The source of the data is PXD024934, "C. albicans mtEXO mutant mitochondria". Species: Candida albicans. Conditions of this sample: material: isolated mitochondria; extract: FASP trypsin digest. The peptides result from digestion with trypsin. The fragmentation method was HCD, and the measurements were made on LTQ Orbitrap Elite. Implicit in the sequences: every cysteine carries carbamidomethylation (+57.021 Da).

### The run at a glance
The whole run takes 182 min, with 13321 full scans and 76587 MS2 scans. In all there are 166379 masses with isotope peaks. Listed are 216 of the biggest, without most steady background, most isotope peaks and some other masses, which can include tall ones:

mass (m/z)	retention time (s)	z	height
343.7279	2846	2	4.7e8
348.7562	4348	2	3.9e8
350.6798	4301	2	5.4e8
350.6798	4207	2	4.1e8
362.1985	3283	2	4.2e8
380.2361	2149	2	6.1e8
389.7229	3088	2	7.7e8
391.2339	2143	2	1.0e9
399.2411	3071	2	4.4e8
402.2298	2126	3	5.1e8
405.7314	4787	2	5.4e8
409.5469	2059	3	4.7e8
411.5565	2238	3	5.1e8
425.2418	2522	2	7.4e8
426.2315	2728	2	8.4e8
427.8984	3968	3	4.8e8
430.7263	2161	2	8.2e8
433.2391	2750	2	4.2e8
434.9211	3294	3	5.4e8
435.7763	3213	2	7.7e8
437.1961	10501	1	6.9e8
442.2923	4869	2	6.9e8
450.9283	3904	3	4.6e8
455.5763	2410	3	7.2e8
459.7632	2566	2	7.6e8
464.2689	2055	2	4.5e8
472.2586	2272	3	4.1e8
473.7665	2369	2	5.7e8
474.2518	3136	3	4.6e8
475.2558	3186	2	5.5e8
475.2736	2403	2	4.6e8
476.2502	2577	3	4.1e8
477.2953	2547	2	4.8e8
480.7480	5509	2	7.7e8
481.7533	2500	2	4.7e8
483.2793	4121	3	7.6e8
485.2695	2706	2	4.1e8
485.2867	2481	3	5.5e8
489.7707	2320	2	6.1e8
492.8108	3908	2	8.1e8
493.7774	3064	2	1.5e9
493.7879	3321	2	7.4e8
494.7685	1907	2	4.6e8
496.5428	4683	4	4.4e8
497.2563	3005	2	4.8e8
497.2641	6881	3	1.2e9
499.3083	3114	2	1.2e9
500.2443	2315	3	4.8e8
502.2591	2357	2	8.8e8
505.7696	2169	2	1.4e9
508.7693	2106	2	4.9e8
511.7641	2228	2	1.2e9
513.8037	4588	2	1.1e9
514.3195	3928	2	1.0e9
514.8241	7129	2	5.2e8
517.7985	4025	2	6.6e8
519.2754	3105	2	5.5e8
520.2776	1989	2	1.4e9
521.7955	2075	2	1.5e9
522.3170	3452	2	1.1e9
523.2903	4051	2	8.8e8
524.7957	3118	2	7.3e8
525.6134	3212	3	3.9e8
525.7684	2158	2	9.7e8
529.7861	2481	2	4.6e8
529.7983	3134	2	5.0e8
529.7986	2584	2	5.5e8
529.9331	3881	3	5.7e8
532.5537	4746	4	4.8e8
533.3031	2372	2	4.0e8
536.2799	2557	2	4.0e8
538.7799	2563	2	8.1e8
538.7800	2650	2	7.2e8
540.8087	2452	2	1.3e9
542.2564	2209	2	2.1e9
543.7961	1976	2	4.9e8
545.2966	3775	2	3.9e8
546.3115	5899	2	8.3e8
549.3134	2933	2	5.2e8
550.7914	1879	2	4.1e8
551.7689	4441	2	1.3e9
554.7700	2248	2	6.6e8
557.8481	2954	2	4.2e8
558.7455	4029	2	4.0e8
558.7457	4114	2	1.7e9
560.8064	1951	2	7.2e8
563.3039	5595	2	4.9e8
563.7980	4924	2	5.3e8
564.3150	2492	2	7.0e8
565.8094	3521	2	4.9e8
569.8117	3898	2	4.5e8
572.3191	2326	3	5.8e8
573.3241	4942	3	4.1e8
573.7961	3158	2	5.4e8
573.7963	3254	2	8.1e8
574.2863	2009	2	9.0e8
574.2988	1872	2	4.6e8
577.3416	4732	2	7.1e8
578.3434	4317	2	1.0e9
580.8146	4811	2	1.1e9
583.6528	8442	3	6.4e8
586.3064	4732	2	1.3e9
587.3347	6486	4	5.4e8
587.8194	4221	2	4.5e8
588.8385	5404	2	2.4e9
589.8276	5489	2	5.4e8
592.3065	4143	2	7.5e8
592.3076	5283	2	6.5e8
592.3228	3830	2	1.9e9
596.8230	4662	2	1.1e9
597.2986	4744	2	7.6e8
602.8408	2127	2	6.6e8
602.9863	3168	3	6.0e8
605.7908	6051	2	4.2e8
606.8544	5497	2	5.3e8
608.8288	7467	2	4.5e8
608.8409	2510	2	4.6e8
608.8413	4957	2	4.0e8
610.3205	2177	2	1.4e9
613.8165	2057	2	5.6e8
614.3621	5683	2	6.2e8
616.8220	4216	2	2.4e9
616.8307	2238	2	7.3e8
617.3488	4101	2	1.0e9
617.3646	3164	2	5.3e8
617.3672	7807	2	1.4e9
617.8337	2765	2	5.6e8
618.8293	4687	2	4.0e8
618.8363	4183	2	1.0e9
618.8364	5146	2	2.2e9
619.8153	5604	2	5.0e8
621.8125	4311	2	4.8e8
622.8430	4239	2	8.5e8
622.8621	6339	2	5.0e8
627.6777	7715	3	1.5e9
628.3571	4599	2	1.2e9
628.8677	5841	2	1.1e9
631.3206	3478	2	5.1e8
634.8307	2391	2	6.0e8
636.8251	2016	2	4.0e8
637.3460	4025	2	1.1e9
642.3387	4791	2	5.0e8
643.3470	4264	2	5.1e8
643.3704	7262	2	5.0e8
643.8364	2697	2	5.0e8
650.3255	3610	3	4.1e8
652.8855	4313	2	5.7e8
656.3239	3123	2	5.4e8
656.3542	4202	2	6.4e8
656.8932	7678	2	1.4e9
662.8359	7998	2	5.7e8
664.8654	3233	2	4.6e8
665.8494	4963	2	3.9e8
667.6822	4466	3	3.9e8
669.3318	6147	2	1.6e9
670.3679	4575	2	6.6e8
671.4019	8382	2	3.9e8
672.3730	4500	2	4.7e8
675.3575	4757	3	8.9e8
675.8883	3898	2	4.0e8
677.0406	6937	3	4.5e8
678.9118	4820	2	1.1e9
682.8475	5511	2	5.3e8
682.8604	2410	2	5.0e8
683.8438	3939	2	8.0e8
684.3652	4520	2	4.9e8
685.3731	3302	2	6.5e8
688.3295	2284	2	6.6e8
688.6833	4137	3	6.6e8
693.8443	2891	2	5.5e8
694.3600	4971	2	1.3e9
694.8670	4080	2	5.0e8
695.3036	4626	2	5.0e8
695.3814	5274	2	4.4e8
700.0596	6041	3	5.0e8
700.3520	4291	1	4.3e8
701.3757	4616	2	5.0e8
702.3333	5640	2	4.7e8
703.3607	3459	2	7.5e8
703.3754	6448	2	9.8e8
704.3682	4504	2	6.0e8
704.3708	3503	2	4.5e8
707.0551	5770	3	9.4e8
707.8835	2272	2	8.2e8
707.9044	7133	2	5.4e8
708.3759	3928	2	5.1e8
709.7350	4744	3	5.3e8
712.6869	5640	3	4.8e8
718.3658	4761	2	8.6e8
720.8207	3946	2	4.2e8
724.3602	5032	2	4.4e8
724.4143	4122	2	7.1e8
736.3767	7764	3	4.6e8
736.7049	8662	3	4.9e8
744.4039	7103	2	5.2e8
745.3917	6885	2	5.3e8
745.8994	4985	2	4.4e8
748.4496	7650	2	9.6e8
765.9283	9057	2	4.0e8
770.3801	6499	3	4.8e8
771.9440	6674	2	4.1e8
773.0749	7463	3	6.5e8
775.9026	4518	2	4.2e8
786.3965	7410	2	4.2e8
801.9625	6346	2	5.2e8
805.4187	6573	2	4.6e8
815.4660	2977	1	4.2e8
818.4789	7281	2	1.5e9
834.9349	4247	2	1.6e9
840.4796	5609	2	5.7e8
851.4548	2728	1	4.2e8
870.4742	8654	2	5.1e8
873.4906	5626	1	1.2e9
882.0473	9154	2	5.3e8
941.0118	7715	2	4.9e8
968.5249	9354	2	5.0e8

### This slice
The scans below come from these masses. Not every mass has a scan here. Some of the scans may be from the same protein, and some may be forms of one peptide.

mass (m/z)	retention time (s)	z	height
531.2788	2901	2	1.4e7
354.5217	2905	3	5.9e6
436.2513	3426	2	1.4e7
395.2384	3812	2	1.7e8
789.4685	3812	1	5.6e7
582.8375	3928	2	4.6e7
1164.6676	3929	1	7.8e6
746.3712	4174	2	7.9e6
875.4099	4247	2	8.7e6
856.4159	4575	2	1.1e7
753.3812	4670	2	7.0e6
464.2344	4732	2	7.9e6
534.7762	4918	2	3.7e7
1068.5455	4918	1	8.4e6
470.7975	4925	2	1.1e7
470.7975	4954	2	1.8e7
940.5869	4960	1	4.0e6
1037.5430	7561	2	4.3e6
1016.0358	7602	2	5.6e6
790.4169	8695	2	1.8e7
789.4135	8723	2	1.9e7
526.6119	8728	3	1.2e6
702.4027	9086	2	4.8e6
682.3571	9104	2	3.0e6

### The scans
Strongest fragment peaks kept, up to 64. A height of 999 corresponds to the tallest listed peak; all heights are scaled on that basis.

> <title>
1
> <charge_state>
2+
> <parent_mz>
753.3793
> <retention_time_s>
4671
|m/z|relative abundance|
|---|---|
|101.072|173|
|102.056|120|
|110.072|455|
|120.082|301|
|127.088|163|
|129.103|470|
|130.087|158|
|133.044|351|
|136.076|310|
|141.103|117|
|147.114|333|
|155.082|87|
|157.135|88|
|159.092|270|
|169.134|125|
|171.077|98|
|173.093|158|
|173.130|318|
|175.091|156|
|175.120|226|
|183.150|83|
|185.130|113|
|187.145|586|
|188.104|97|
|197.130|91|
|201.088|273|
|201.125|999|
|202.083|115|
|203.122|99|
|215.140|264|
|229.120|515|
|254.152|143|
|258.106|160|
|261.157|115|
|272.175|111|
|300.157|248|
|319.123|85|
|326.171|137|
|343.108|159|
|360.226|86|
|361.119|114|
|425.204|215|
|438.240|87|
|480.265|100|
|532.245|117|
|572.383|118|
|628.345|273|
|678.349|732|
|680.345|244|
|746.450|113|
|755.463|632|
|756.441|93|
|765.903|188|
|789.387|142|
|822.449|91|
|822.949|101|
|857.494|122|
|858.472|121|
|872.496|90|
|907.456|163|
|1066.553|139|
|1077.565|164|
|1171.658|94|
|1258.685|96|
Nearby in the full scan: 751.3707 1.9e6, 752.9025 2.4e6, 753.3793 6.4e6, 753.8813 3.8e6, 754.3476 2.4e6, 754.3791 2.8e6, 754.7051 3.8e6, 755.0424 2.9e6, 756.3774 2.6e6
Peak annotations: 147.114 (y1), 425.204 (y3), 678.349 (y6), 907.456 (y8), 1077.565 (y10), 229.120 (b2), 300.157 (b3), 129.103 (y1-18), 130.087 (y1-17), 789.387 (y7-17), 201.125 (a2), 254.152 (internal PGV), 532.245 (internal PGVYD), 101.072 (immonium Q), 102.056 (immonium E), 136.076 (immonium Y)
Suggested sequence: DIAEGLTQPGVYDK
P(correct): 99%
Probably mixed in: TLSNDEVSSLVVGGK [z=2] - 215.140 (b2), 261.157 (y3), 360.226 (y4), 572.383 (y6), 746.450 (y8)

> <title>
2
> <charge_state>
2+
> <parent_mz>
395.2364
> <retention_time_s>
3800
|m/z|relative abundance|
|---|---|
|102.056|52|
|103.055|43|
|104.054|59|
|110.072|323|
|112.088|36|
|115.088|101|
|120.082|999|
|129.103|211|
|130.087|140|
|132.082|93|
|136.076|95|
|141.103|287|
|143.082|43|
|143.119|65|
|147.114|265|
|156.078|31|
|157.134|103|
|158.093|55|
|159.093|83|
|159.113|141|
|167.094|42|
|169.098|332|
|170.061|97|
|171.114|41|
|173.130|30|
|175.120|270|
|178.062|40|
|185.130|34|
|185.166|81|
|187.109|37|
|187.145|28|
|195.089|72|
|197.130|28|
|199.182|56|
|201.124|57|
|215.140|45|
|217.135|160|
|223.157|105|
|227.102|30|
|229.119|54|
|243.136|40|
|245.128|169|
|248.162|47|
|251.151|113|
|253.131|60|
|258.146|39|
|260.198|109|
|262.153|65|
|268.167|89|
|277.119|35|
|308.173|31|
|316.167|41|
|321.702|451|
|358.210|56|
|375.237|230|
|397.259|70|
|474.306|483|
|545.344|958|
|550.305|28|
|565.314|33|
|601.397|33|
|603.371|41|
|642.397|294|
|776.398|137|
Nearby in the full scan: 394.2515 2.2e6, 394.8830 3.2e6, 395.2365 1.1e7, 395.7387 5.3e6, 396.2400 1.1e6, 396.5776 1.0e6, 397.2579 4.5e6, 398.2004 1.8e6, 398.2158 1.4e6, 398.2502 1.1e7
Peak annotations: 175.120 (y1), 262.153 (y2), 375.237 (y3), 474.306 (y4), 545.344 (y5), 642.397 (y6), 321.702 (y6^2+), 245.128 (b2), 316.167 (b3), 158.093 (y1-17), 358.210 (y3-17), 217.135 (a2), 141.103 (internal PA-28), 143.119 (internal AV-28), 169.098 (internal PA), 171.114 (internal AV), 173.130 (internal LS-28), 201.124 (internal LS), 268.167 (internal PAV), 112.088 (immonium R-17), 120.082 (immonium F)
Suggested sequence: FPAVLSR
P(correct): 99%

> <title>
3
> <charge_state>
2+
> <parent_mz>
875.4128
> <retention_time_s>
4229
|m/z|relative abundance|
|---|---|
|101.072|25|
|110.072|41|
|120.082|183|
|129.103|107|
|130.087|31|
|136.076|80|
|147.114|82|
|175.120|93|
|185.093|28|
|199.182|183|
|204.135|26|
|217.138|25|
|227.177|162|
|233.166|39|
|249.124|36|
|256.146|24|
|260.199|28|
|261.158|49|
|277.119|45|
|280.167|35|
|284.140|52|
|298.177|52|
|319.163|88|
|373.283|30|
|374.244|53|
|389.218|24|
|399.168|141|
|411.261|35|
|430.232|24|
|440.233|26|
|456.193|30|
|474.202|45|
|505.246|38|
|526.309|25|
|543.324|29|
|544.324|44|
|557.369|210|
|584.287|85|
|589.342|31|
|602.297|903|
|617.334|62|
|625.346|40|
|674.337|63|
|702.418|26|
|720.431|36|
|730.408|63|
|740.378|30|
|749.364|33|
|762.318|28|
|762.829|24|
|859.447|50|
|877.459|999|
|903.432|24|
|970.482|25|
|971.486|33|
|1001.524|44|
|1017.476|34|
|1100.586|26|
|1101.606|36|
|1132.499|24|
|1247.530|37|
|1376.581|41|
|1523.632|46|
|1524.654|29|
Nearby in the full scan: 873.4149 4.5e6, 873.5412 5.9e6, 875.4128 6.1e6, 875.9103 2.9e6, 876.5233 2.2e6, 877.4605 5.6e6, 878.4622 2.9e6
Peak annotations: 147.114 (y1), 260.199 (y2), 625.346 (y5), 740.378 (y6), 903.432 (y7), 1017.476 (y8), 1132.499 (y9), 1247.530 (y10), 1523.632 (y12), 762.318 (y12^2+), 227.177 (b2), 374.244 (b3), 1376.581 (b11), 129.103 (y1-18), 130.087 (y1-17), 199.182 (a2), 110.072 (immonium H), 120.082 (immonium F), 136.076 (immonium Y)
Suggested sequence: ILFEDDNYDNHNLK
P(correct): 99%

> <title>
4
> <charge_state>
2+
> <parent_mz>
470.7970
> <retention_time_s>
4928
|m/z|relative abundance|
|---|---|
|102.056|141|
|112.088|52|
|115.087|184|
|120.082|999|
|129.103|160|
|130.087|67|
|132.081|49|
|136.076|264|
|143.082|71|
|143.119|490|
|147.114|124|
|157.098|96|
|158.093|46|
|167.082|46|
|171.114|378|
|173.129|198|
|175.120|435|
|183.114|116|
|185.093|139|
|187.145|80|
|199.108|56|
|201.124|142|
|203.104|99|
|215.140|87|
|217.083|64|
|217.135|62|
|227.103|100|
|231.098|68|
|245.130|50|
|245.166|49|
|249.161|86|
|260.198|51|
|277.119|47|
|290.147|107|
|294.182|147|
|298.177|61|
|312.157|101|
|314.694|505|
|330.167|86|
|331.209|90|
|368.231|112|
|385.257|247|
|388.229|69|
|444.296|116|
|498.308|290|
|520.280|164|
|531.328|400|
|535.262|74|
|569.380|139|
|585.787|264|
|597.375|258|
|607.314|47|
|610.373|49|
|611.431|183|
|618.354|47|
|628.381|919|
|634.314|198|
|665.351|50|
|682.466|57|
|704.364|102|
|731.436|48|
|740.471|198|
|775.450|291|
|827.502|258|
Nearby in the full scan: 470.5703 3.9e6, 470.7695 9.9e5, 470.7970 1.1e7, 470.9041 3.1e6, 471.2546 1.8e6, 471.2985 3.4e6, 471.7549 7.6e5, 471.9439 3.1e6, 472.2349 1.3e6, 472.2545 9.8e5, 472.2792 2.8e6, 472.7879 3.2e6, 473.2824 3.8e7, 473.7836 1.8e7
Peak annotations: 175.120 (y1), 385.257 (y3), 611.431 (y5), 740.471 (y6), 827.502 (y7), 201.124 (b2), 330.167 (b3), 158.093 (y1-17), 368.231 (y3-17), 183.114 (b2-18), 312.157 (b3-18), 173.129 (a2), 102.056 (immonium E), 112.088 (immonium R-17)
Suggested sequence: LSEILPLR
P(correct): 99%

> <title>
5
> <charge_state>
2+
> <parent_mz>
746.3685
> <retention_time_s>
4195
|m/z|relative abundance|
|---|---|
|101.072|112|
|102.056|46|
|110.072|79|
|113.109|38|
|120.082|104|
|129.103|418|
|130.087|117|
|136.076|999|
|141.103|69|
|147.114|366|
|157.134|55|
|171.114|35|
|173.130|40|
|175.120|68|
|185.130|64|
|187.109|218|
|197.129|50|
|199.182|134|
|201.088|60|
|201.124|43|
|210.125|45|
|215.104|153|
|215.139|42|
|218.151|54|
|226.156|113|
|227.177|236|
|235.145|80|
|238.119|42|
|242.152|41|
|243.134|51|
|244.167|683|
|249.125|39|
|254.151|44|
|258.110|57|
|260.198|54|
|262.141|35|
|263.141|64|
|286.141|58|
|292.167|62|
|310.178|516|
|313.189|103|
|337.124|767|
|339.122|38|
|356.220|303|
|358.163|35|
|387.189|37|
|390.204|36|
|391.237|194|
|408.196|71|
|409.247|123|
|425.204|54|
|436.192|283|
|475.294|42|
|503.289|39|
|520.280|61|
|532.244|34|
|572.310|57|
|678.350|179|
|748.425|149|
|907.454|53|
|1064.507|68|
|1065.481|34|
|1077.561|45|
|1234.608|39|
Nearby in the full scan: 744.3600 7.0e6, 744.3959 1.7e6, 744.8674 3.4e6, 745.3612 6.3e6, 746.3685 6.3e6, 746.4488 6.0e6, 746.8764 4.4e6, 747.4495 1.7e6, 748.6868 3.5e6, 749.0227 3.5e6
Peak annotations: 147.114 (y1), 262.141 (y2), 425.204 (y3), 678.350 (y6), 907.454 (y8), 1077.561 (y10), 215.104 (b2), 286.141 (b3), 129.103 (y1-18), 130.087 (y1-17), 187.109 (a2), 254.151 (internal PGV), 258.110 (internal AEG), 532.244 (internal PGVYD), 101.072 (immonium Q), 102.056 (immonium E), 136.076 (immonium Y)
Suggested sequence: DVAEGLTQPGVYDK
P(correct): 90%

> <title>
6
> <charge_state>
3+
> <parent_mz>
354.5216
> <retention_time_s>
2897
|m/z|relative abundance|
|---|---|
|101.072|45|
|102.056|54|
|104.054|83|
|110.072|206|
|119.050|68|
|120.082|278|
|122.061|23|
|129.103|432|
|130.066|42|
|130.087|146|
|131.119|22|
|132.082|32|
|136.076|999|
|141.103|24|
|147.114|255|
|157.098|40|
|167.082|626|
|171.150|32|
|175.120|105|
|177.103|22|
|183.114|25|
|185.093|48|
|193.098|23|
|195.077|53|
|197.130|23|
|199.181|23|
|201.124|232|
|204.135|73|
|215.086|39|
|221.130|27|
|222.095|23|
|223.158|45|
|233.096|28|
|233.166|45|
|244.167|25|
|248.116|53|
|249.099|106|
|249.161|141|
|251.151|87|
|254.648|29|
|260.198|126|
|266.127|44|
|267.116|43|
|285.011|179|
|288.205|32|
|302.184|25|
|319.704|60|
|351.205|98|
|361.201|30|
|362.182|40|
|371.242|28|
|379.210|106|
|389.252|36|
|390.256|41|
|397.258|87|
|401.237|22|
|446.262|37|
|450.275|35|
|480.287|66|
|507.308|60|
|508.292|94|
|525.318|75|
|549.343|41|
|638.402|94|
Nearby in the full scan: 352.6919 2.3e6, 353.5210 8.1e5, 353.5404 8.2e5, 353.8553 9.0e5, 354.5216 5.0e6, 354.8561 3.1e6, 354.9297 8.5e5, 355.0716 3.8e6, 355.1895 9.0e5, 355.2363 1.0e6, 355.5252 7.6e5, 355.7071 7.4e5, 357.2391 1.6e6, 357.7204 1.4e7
Peak annotations: 147.114 (y1), 260.198 (y2), 397.258 (y3), 525.318 (y4), 638.402 (y5), 319.704 (y5^2+), 401.237 (y6^2+), 129.103 (y1-18), 130.087 (y1-17), 507.308 (y4-18), 508.292 (y4-17), 254.648 (y4-17^2+), 102.056 (a1), 233.096 (a2), 379.210 (internal LQH), 101.072 (immonium Q), 104.054 (immonium M), 110.072 (immonium H), 136.076 (immonium Y)
Suggested sequence: EMYLQHLK
P(correct): 99%

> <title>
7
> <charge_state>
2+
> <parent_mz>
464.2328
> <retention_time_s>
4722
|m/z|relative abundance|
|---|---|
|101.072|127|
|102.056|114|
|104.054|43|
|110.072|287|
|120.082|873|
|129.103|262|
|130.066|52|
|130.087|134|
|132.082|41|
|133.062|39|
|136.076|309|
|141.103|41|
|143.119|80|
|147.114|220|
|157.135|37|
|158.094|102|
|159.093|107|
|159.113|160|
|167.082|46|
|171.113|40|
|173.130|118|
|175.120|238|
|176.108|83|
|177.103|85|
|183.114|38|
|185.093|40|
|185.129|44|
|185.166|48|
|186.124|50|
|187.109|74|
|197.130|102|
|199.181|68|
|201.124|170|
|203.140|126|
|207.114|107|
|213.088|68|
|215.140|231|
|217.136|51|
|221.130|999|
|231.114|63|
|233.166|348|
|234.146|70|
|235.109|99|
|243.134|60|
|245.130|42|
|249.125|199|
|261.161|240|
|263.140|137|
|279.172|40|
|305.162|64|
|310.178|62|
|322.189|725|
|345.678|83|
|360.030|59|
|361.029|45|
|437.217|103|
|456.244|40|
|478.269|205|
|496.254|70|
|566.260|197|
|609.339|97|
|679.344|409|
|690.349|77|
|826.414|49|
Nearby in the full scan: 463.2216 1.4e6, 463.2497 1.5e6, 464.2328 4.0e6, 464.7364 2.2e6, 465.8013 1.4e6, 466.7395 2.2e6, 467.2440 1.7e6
Peak annotations: 175.120 (y1), 322.189 (y2), 437.217 (y3), 566.260 (y4), 679.344 (y5), 826.414 (y6), 249.125 (b2), 158.094 (y1-17), 305.162 (y2-17), 231.114 (b2-18), 221.130 (a2), 215.140 (internal IE-28), 233.166 (internal FI-28), 243.134 (internal IE), 261.161 (internal FI), 102.056 (immonium E), 120.082 (immonium F)
Suggested sequence: TFIEDFR
P(correct): 99%

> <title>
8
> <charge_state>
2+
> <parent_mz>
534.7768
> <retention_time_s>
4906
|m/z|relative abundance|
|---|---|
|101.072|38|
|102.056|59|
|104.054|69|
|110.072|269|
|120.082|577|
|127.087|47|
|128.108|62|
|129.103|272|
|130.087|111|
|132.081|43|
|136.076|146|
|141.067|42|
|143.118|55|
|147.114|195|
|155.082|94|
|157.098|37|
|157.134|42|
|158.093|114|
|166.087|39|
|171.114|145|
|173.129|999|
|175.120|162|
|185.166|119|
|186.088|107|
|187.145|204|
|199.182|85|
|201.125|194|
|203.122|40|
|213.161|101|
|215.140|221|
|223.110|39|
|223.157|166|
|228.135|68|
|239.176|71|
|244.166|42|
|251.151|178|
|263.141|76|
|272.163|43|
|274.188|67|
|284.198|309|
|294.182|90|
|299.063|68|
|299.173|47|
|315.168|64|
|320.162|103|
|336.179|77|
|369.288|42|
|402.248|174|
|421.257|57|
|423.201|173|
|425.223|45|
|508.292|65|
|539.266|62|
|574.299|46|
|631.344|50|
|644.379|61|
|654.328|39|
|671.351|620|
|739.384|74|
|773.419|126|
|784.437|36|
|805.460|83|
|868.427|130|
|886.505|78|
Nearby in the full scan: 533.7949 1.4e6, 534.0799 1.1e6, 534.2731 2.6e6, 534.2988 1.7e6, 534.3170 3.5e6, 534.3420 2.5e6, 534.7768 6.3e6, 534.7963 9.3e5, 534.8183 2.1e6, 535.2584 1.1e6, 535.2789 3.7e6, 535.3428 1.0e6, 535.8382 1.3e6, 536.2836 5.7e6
Peak annotations: 147.114 (y1), 294.182 (y2), 425.223 (y3), 539.266 (y4), 739.384 (y6), 868.427 (y7), 201.125 (b2), 129.103 (y1-18), 130.087 (y1-17), 173.129 (a2), 315.168 (internal SIN), 102.056 (immonium E), 104.054 (immonium M), 120.082 (immonium F)
Suggested sequence: SIESINMFK
P(correct): 99%
Probably mixed in: IGLIPGDGIGR [z=2] - 171.114 (b2), 175.120 (y1), 284.198 (b3), 402.248 (y4), 574.299 (y6), 671.351 (y7), 784.437 (y8)

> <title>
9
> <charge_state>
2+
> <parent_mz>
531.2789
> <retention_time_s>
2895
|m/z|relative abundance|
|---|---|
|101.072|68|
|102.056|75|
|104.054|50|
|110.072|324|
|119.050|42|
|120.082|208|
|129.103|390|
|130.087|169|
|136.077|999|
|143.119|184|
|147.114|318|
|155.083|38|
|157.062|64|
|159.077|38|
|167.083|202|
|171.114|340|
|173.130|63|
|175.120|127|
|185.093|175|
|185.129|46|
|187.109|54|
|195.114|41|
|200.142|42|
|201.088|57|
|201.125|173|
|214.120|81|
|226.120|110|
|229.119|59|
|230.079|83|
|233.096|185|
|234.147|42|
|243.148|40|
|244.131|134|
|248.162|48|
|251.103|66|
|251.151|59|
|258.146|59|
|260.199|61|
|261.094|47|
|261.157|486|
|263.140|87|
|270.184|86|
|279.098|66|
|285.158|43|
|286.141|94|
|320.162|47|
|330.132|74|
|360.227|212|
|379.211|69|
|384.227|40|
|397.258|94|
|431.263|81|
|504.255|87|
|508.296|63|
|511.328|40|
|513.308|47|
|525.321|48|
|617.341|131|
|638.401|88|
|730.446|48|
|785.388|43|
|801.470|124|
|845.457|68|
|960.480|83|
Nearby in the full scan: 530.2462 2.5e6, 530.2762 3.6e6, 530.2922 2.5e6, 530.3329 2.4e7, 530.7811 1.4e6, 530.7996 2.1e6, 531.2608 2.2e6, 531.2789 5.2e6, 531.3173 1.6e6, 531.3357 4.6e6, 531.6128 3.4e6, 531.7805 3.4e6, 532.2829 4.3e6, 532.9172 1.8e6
The same neutral mass as scan 6, at another charge and at about the same time. The peaks in common include that scan's y1, y2, y3, y4 and y5.
Peak annotations: 147.114 (y1), 260.199 (y2), 397.258 (y3), 525.321 (y4), 638.401 (y5), 801.470 (y6), 261.094 (b2), 129.103 (y1-18), 130.087 (y1-17), 508.296 (y4-17), 102.056 (a1), 233.096 (a2), 379.211 (internal LQH), 101.072 (immonium Q), 104.054 (immonium M), 110.072 (immonium H), 136.077 (immonium Y)
Suggested sequence: EMYLQHLK
P(correct): 99%

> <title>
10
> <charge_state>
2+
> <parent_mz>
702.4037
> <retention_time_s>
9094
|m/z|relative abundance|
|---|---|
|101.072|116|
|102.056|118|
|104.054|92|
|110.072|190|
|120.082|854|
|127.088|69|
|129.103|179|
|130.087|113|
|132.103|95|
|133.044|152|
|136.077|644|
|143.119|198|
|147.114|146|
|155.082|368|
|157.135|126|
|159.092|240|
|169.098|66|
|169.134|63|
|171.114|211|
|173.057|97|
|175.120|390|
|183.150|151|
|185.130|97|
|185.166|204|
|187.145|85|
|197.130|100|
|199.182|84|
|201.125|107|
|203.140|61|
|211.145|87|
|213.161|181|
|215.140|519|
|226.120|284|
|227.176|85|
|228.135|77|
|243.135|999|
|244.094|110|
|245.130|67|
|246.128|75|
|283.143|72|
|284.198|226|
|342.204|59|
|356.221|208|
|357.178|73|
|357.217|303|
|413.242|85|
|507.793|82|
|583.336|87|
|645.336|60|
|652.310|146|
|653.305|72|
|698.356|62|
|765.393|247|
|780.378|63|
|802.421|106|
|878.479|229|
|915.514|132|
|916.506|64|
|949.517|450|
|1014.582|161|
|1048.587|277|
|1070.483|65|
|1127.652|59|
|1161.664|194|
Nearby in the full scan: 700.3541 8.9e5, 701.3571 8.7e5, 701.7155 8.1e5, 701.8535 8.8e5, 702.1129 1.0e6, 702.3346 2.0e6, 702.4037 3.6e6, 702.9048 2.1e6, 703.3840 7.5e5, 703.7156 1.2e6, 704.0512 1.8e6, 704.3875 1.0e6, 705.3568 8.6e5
Peak annotations: 175.120 (y1), 652.310 (y5), 765.393 (y6), 878.479 (y7), 949.517 (y8), 1048.587 (y9), 1161.664 (y10), 243.135 (b2), 356.221 (b3), 215.140 (a2), 284.198 (internal IVA), 342.204 (internal EIV), 413.242 (internal EIVA), 102.056 (immonium E), 120.082 (immonium F)
Suggested sequence: IEIVALINTFDR
P(correct): 99%

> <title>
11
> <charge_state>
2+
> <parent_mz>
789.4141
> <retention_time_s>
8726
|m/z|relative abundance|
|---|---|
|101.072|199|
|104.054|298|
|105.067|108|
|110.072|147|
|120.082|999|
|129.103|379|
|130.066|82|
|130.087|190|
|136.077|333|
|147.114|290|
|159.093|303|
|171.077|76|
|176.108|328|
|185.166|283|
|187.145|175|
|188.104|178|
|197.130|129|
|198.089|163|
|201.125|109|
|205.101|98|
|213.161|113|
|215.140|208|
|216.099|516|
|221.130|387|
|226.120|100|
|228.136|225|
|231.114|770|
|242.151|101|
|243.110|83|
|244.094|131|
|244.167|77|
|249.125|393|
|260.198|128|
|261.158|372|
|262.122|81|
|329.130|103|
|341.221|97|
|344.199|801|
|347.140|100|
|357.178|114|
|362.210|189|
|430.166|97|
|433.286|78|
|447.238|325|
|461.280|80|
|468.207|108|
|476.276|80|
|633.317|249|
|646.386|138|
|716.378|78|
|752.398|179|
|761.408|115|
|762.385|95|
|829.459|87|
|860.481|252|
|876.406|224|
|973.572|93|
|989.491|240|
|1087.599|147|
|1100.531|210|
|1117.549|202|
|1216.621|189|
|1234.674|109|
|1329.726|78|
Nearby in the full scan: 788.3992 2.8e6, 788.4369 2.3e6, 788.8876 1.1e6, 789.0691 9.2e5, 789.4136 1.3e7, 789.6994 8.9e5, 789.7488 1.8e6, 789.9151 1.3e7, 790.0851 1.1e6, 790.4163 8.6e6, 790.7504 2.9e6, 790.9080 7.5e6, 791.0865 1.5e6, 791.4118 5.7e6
Peak annotations: 147.114 (y1), 261.158 (y2), 447.238 (y3), 633.317 (y4), 876.406 (y6), 989.491 (y7), 1117.549 (y8), 1216.621 (y9), 249.125 (b2), 362.210 (b3), 461.280 (b4), 129.103 (y1-18), 130.087 (y1-17), 1100.531 (y8-17), 231.114 (b2-18), 344.199 (b3-18), 221.130 (a2), 433.286 (a4), 185.166 (internal LV-28), 187.145 (internal TL-28), 197.130 (internal TL-18), 213.161 (internal LV), 215.140 (internal TL), 216.099 (internal NE-28), 228.136 (internal VQ), 242.151 (internal QL), 244.094 (internal NE), 341.221 (internal LVQ), 357.178 (internal LNE), 101.072 (immonium Q), 120.082 (immonium F), 159.093 (immonium W)
Suggested sequence: FTLVQLNEWWNK
P(correct): 99%

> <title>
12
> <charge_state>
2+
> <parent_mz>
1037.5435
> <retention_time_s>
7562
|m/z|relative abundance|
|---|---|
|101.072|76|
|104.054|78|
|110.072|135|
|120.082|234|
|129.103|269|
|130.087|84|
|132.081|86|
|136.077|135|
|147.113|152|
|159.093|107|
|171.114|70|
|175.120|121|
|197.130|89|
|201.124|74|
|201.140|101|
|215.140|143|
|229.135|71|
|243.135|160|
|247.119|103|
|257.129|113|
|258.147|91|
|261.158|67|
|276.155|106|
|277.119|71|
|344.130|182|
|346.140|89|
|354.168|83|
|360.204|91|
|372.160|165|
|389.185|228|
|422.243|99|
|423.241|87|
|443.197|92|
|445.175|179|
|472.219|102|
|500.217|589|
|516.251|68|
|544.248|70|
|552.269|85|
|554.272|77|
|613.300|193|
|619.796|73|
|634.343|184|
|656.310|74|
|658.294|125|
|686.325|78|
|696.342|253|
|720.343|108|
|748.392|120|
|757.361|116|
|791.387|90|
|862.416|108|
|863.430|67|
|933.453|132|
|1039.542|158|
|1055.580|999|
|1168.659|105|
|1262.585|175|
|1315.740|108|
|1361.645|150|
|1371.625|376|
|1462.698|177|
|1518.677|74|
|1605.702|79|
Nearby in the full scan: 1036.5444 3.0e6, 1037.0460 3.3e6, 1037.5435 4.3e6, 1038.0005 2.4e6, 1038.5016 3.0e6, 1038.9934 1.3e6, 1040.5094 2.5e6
Peak annotations: 147.113 (y1), 634.343 (y6), 748.392 (y7), 1055.580 (y10), 1168.659 (y11), 1315.740 (y12), 445.175 (b4), 544.248 (b5), 658.294 (b6), 757.361 (b7), 129.103 (y1-18), 130.087 (y1-17), 171.114 (a2), 516.251 (a5), 344.130 (internal PMD), 422.243 (internal PPIN), 443.197 (internal PMDV), 656.310 (internal PMDVNV), 104.054 (immonium M), 120.082 (immonium F)
Suggested sequence: TPMDVNVFIPPINPTSTTK at M+2
P(correct): 98%

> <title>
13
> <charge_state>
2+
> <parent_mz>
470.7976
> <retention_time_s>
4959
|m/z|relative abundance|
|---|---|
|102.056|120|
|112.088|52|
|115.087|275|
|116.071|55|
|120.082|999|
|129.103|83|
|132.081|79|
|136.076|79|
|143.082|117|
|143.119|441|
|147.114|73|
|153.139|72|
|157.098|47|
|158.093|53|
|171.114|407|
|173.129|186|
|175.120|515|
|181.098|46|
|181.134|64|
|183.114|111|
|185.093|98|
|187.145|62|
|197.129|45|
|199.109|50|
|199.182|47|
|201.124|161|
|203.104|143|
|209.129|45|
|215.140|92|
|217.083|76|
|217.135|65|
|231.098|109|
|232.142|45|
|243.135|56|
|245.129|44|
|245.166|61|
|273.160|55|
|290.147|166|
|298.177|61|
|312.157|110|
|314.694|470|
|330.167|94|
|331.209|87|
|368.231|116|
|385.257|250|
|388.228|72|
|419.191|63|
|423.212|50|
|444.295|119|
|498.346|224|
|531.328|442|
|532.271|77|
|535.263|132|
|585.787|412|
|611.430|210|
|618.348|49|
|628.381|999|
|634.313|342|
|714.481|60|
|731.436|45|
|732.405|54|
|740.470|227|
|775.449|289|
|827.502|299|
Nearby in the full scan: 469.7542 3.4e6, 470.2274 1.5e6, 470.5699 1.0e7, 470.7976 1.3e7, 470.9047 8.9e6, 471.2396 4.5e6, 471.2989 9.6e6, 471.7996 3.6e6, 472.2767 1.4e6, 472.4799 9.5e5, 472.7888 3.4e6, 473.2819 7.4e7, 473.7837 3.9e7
Same precursor as scan 4. Recurring here: scan 4's b2, b3, y1, y3, y5, y6 and y7.
Peak annotations: 175.120 (y1), 385.257 (y3), 498.346 (y4), 611.430 (y5), 740.470 (y6), 827.502 (y7), 201.124 (b2), 330.167 (b3), 158.093 (y1-17), 368.231 (y3-17), 183.114 (b2-18), 312.157 (b3-18), 173.129 (a2), 102.056 (immonium E), 112.088 (immonium R-17)
Suggested sequence: LSEILPLR
P(correct): 99%

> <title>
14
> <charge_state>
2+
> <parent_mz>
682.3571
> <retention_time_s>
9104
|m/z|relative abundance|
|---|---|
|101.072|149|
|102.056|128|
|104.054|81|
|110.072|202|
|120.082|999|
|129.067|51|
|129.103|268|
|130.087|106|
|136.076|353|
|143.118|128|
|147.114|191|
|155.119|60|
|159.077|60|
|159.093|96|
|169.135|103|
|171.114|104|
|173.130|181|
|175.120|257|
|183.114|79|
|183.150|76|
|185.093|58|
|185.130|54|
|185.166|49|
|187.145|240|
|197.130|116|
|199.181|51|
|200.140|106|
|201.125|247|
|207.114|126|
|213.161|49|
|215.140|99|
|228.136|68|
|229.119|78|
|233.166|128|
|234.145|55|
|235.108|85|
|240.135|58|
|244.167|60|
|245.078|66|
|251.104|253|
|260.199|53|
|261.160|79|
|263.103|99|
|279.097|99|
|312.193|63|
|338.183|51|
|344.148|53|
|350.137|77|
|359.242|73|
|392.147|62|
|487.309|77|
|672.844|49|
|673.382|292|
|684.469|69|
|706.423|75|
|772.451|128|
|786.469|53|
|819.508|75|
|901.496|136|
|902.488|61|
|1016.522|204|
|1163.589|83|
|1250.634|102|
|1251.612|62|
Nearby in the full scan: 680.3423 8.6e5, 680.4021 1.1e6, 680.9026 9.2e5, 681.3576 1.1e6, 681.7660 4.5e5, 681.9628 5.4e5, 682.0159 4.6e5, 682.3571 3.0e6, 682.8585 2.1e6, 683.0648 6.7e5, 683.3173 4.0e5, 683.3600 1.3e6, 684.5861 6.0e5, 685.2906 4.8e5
Peak annotations: 175.120 (y1), 359.242 (y3), 673.382 (y5), 772.451 (y6), 901.496 (y7), 1016.522 (y8), 1163.589 (y9), 1250.634 (y10), 201.125 (b2), 183.114 (b2-18), 173.130 (a2), 344.148 (internal DEV), 350.137 (internal SFD), 392.147 (internal FDE), 101.072 (immonium Q), 102.056 (immonium E), 120.082 (immonium F), 159.093 (immonium W)
Suggested sequence: LSFDEVWQALR
P(correct): 99%

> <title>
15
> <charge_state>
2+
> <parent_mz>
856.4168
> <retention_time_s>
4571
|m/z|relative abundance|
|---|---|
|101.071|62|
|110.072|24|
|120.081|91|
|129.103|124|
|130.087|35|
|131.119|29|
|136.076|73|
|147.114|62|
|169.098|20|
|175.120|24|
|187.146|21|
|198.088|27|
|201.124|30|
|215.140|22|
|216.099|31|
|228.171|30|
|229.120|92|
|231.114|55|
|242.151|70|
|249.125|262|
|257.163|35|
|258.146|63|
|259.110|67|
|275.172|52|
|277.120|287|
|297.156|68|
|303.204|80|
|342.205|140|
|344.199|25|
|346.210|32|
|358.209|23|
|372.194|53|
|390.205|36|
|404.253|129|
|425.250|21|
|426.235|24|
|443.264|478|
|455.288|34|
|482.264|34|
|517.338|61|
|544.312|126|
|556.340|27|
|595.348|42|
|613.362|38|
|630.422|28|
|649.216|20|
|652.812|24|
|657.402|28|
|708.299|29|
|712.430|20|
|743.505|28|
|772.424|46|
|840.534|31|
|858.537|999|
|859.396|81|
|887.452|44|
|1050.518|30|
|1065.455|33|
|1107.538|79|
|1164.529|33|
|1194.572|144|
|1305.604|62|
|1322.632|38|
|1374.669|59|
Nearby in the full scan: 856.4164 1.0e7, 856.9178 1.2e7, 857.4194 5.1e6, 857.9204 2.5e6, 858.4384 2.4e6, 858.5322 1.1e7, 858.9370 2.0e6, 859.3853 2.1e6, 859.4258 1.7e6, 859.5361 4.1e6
Peak annotations: 147.114 (y1), 275.172 (y2), 346.210 (y3), 443.264 (y4), 544.312 (y5), 657.402 (y6), 772.424 (y7), 887.452 (y8), 1050.518 (y9), 1107.538 (y10), 1194.572 (y11), 1322.632 (y12), 277.120 (b2), 390.205 (b3), 129.103 (y1-18), 130.087 (y1-17), 257.163 (y2-18), 258.146 (y2-17), 426.235 (y4-17), 1305.604 (y12-17), 652.812 (y12-18^2+), 259.110 (b2-18), 372.194 (b3-18), 249.125 (a2), 169.098 (internal PA), 187.146 (internal IT-28), 198.088 (internal QS-18), 201.124 (internal DI-28), 215.140 (internal IT), 216.099 (internal QS), 229.120 (internal DI), 242.151 (internal IQ), 297.156 (internal PAQ), 101.071 (immonium Q), 120.081 (immonium F), 136.076 (immonium Y)
Suggested sequence: EFIQSGYDDITPAQK
P(correct): 99%

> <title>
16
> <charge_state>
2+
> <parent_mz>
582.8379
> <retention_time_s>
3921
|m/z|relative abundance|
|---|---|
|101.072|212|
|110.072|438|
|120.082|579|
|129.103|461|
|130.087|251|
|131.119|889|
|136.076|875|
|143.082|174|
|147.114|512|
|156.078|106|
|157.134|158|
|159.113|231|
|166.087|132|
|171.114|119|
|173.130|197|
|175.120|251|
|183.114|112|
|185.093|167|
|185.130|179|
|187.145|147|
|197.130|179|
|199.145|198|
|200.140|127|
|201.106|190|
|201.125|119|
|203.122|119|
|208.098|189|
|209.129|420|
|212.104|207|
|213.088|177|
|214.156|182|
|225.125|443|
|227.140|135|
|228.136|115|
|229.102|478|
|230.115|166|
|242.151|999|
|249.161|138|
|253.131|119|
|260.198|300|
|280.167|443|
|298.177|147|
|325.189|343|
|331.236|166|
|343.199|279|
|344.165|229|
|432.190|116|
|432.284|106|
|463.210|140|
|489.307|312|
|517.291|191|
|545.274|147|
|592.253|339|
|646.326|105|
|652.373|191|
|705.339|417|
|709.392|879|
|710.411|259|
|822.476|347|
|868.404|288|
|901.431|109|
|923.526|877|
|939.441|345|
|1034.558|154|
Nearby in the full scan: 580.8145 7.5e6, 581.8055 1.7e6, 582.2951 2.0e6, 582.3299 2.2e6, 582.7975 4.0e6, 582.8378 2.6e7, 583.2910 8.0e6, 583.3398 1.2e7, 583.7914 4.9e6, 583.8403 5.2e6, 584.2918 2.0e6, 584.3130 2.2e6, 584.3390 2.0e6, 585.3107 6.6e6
Peak annotations: 147.114 (y1), 260.198 (y2), 331.236 (y3), 432.284 (y4), 489.307 (y5), 652.373 (y6), 709.392 (y7), 822.476 (y8), 923.526 (y9), 242.151 (b2), 343.199 (b3), 129.103 (y1-18), 130.087 (y1-17), 1034.558 (y10-17), 517.291 (y10-18^2+), 225.125 (b2-17), 325.189 (b3-18), 214.156 (a2), 157.134 (internal AL-28), 171.114 (internal IG), 185.130 (internal AL), 212.104 (internal QT-18), 230.115 (internal QT), 101.072 (immonium Q), 136.076 (immonium Y)
Suggested sequence: IQTIGYGTALK
P(correct): 99%

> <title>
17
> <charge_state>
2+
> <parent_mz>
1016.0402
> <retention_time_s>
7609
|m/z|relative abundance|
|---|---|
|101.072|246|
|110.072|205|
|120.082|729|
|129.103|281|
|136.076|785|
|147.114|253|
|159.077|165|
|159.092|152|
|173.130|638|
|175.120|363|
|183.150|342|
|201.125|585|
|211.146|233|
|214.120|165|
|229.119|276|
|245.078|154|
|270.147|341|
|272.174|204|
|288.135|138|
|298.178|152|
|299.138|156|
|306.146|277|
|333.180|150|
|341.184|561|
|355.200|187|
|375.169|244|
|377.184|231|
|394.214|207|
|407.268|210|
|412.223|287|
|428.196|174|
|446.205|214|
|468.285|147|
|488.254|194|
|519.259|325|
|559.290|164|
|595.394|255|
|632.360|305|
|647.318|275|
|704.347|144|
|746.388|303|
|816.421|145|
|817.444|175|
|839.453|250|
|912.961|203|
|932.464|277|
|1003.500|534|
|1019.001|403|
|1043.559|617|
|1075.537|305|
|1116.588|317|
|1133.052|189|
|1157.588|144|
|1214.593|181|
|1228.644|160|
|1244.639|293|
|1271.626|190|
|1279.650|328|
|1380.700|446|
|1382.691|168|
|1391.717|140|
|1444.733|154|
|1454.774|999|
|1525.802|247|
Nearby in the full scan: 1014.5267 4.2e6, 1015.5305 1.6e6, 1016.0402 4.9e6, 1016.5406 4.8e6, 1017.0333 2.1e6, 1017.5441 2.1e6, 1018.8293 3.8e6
Peak annotations: 147.114 (y1), 333.180 (y3), 519.259 (y4), 647.318 (y5), 746.388 (y6), 1043.559 (y9), 1244.639 (y11), 1454.774 (y13), 1525.802 (y14), 201.125 (b2), 129.103 (y1-18), 270.147 (b3-18), 341.184 (b4-18), 488.254 (b5-18), 559.290 (b6-18), 173.130 (a2), 288.135 (internal SAF-18), 298.178 (internal PIS), 299.138 (internal SNP), 306.146 (internal SAF), 377.184 (internal SAFA), 412.223 (internal PISN), 101.072 (immonium Q), 120.082 (immonium F), 159.092 (immonium W)
Suggested sequence: SISAFAPISNPSIVQWGEK
P(correct): 99%

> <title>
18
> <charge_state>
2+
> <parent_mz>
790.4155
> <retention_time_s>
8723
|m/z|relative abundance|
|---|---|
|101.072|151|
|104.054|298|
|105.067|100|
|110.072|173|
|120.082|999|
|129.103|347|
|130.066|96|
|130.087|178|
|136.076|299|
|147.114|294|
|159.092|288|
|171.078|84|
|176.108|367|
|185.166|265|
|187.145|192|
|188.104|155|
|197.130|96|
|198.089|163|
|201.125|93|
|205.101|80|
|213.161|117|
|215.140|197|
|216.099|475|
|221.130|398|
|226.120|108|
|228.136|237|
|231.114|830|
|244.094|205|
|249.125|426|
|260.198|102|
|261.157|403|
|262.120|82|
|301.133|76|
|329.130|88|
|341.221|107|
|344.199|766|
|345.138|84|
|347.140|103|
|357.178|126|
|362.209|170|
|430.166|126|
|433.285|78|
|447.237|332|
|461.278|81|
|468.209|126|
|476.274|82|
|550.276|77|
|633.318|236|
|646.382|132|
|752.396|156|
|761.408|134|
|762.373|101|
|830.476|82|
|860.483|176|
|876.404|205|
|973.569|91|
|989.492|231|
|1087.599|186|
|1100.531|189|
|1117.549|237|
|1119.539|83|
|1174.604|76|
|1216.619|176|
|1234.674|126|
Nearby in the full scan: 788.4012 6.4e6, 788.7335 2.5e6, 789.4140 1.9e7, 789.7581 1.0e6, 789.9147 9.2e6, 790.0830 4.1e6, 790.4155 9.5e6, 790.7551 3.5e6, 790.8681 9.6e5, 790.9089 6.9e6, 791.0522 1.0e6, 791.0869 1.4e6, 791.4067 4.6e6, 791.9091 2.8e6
Peak annotations: 147.114 (y1), 261.157 (y2), 447.237 (y3), 633.318 (y4), 876.404 (y6), 989.492 (y7), 1117.549 (y8), 1216.619 (y9), 249.125 (b2), 362.209 (b3), 461.278 (b4), 129.103 (y1-18), 130.087 (y1-17), 1100.531 (y8-17), 550.276 (y8-18^2+), 231.114 (b2-18), 344.199 (b3-18), 221.130 (a2), 433.285 (a4), 185.166 (internal LV-28), 187.145 (internal TL-28), 197.130 (internal TL-18), 213.161 (internal LV), 215.140 (internal TL), 216.099 (internal NE-28), 228.136 (internal VQ), 244.094 (internal NE), 301.133 (internal WN), 341.221 (internal LVQ), 357.178 (internal LNE), 101.072 (immonium Q), 120.082 (immonium F), 159.092 (immonium W)
Suggested sequence: FTLVQLNEWWNK at M+2
P(correct): 99%

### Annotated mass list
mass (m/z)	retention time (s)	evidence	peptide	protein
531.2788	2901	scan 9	EMYLQHLK	ERO1
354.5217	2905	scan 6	EMYLQHLK	ERO1
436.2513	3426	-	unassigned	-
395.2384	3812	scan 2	FPAVLSR	ERO1
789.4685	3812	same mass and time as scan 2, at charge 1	FPAVLSR	ERO1
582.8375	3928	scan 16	IQTIGYGTALK	ERO1
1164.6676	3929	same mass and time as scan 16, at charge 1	IQTIGYGTALK	ERO1
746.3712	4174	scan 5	DVAEGLTQPGVYDK	ERO1
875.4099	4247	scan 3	ILFEDDNYDNHNLK	ERO1
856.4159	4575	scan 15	EFIQSGYDDITPAQK	ERO1
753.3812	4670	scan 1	DIAEGLTQPGVYDK	a variant or close relative of ERO1
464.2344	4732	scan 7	TFIEDFR	ERO1
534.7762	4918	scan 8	SIESINMFK	ERO1
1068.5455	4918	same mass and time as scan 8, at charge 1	SIESINMFK	ERO1
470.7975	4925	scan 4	LSEILPLR	ERO1
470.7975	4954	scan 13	LSEILPLR	ERO1
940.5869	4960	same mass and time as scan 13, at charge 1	LSEILPLR	ERO1
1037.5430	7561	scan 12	TPMDVNVFIPPINPTSTTK at M+2	S-formylglutathione hydrolase (A0A1D8PU04)
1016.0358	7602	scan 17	SISAFAPISNPSIVQWGEK	S-formylglutathione hydrolase (A0A1D8PU04)
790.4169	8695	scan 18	FTLVQLNEWWNK at M+2	ERO1
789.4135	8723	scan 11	FTLVQLNEWWNK	ERO1
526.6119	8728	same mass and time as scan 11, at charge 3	FTLVQLNEWWNK	ERO1
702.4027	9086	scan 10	IEIVALINTFDR	ERO1
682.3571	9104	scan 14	LSFDEVWQALR	ERO1

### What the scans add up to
- Scans 1, 2, 3, 4, 5, 6, 7, 8, 9, 10, 11, 13, 14, 15, 16 and 18: 13 peptides of ER oxidoreductin (ERO1, A0A1D8PER8) or of its close relatives.
- Scans 12 and 17: 2 peptides of S-formylglutathione hydrolase (CAALFM_CR09670CA, A0A1D8PU04). These scans cover residues 28-46 and 174-192 of its 303 residues.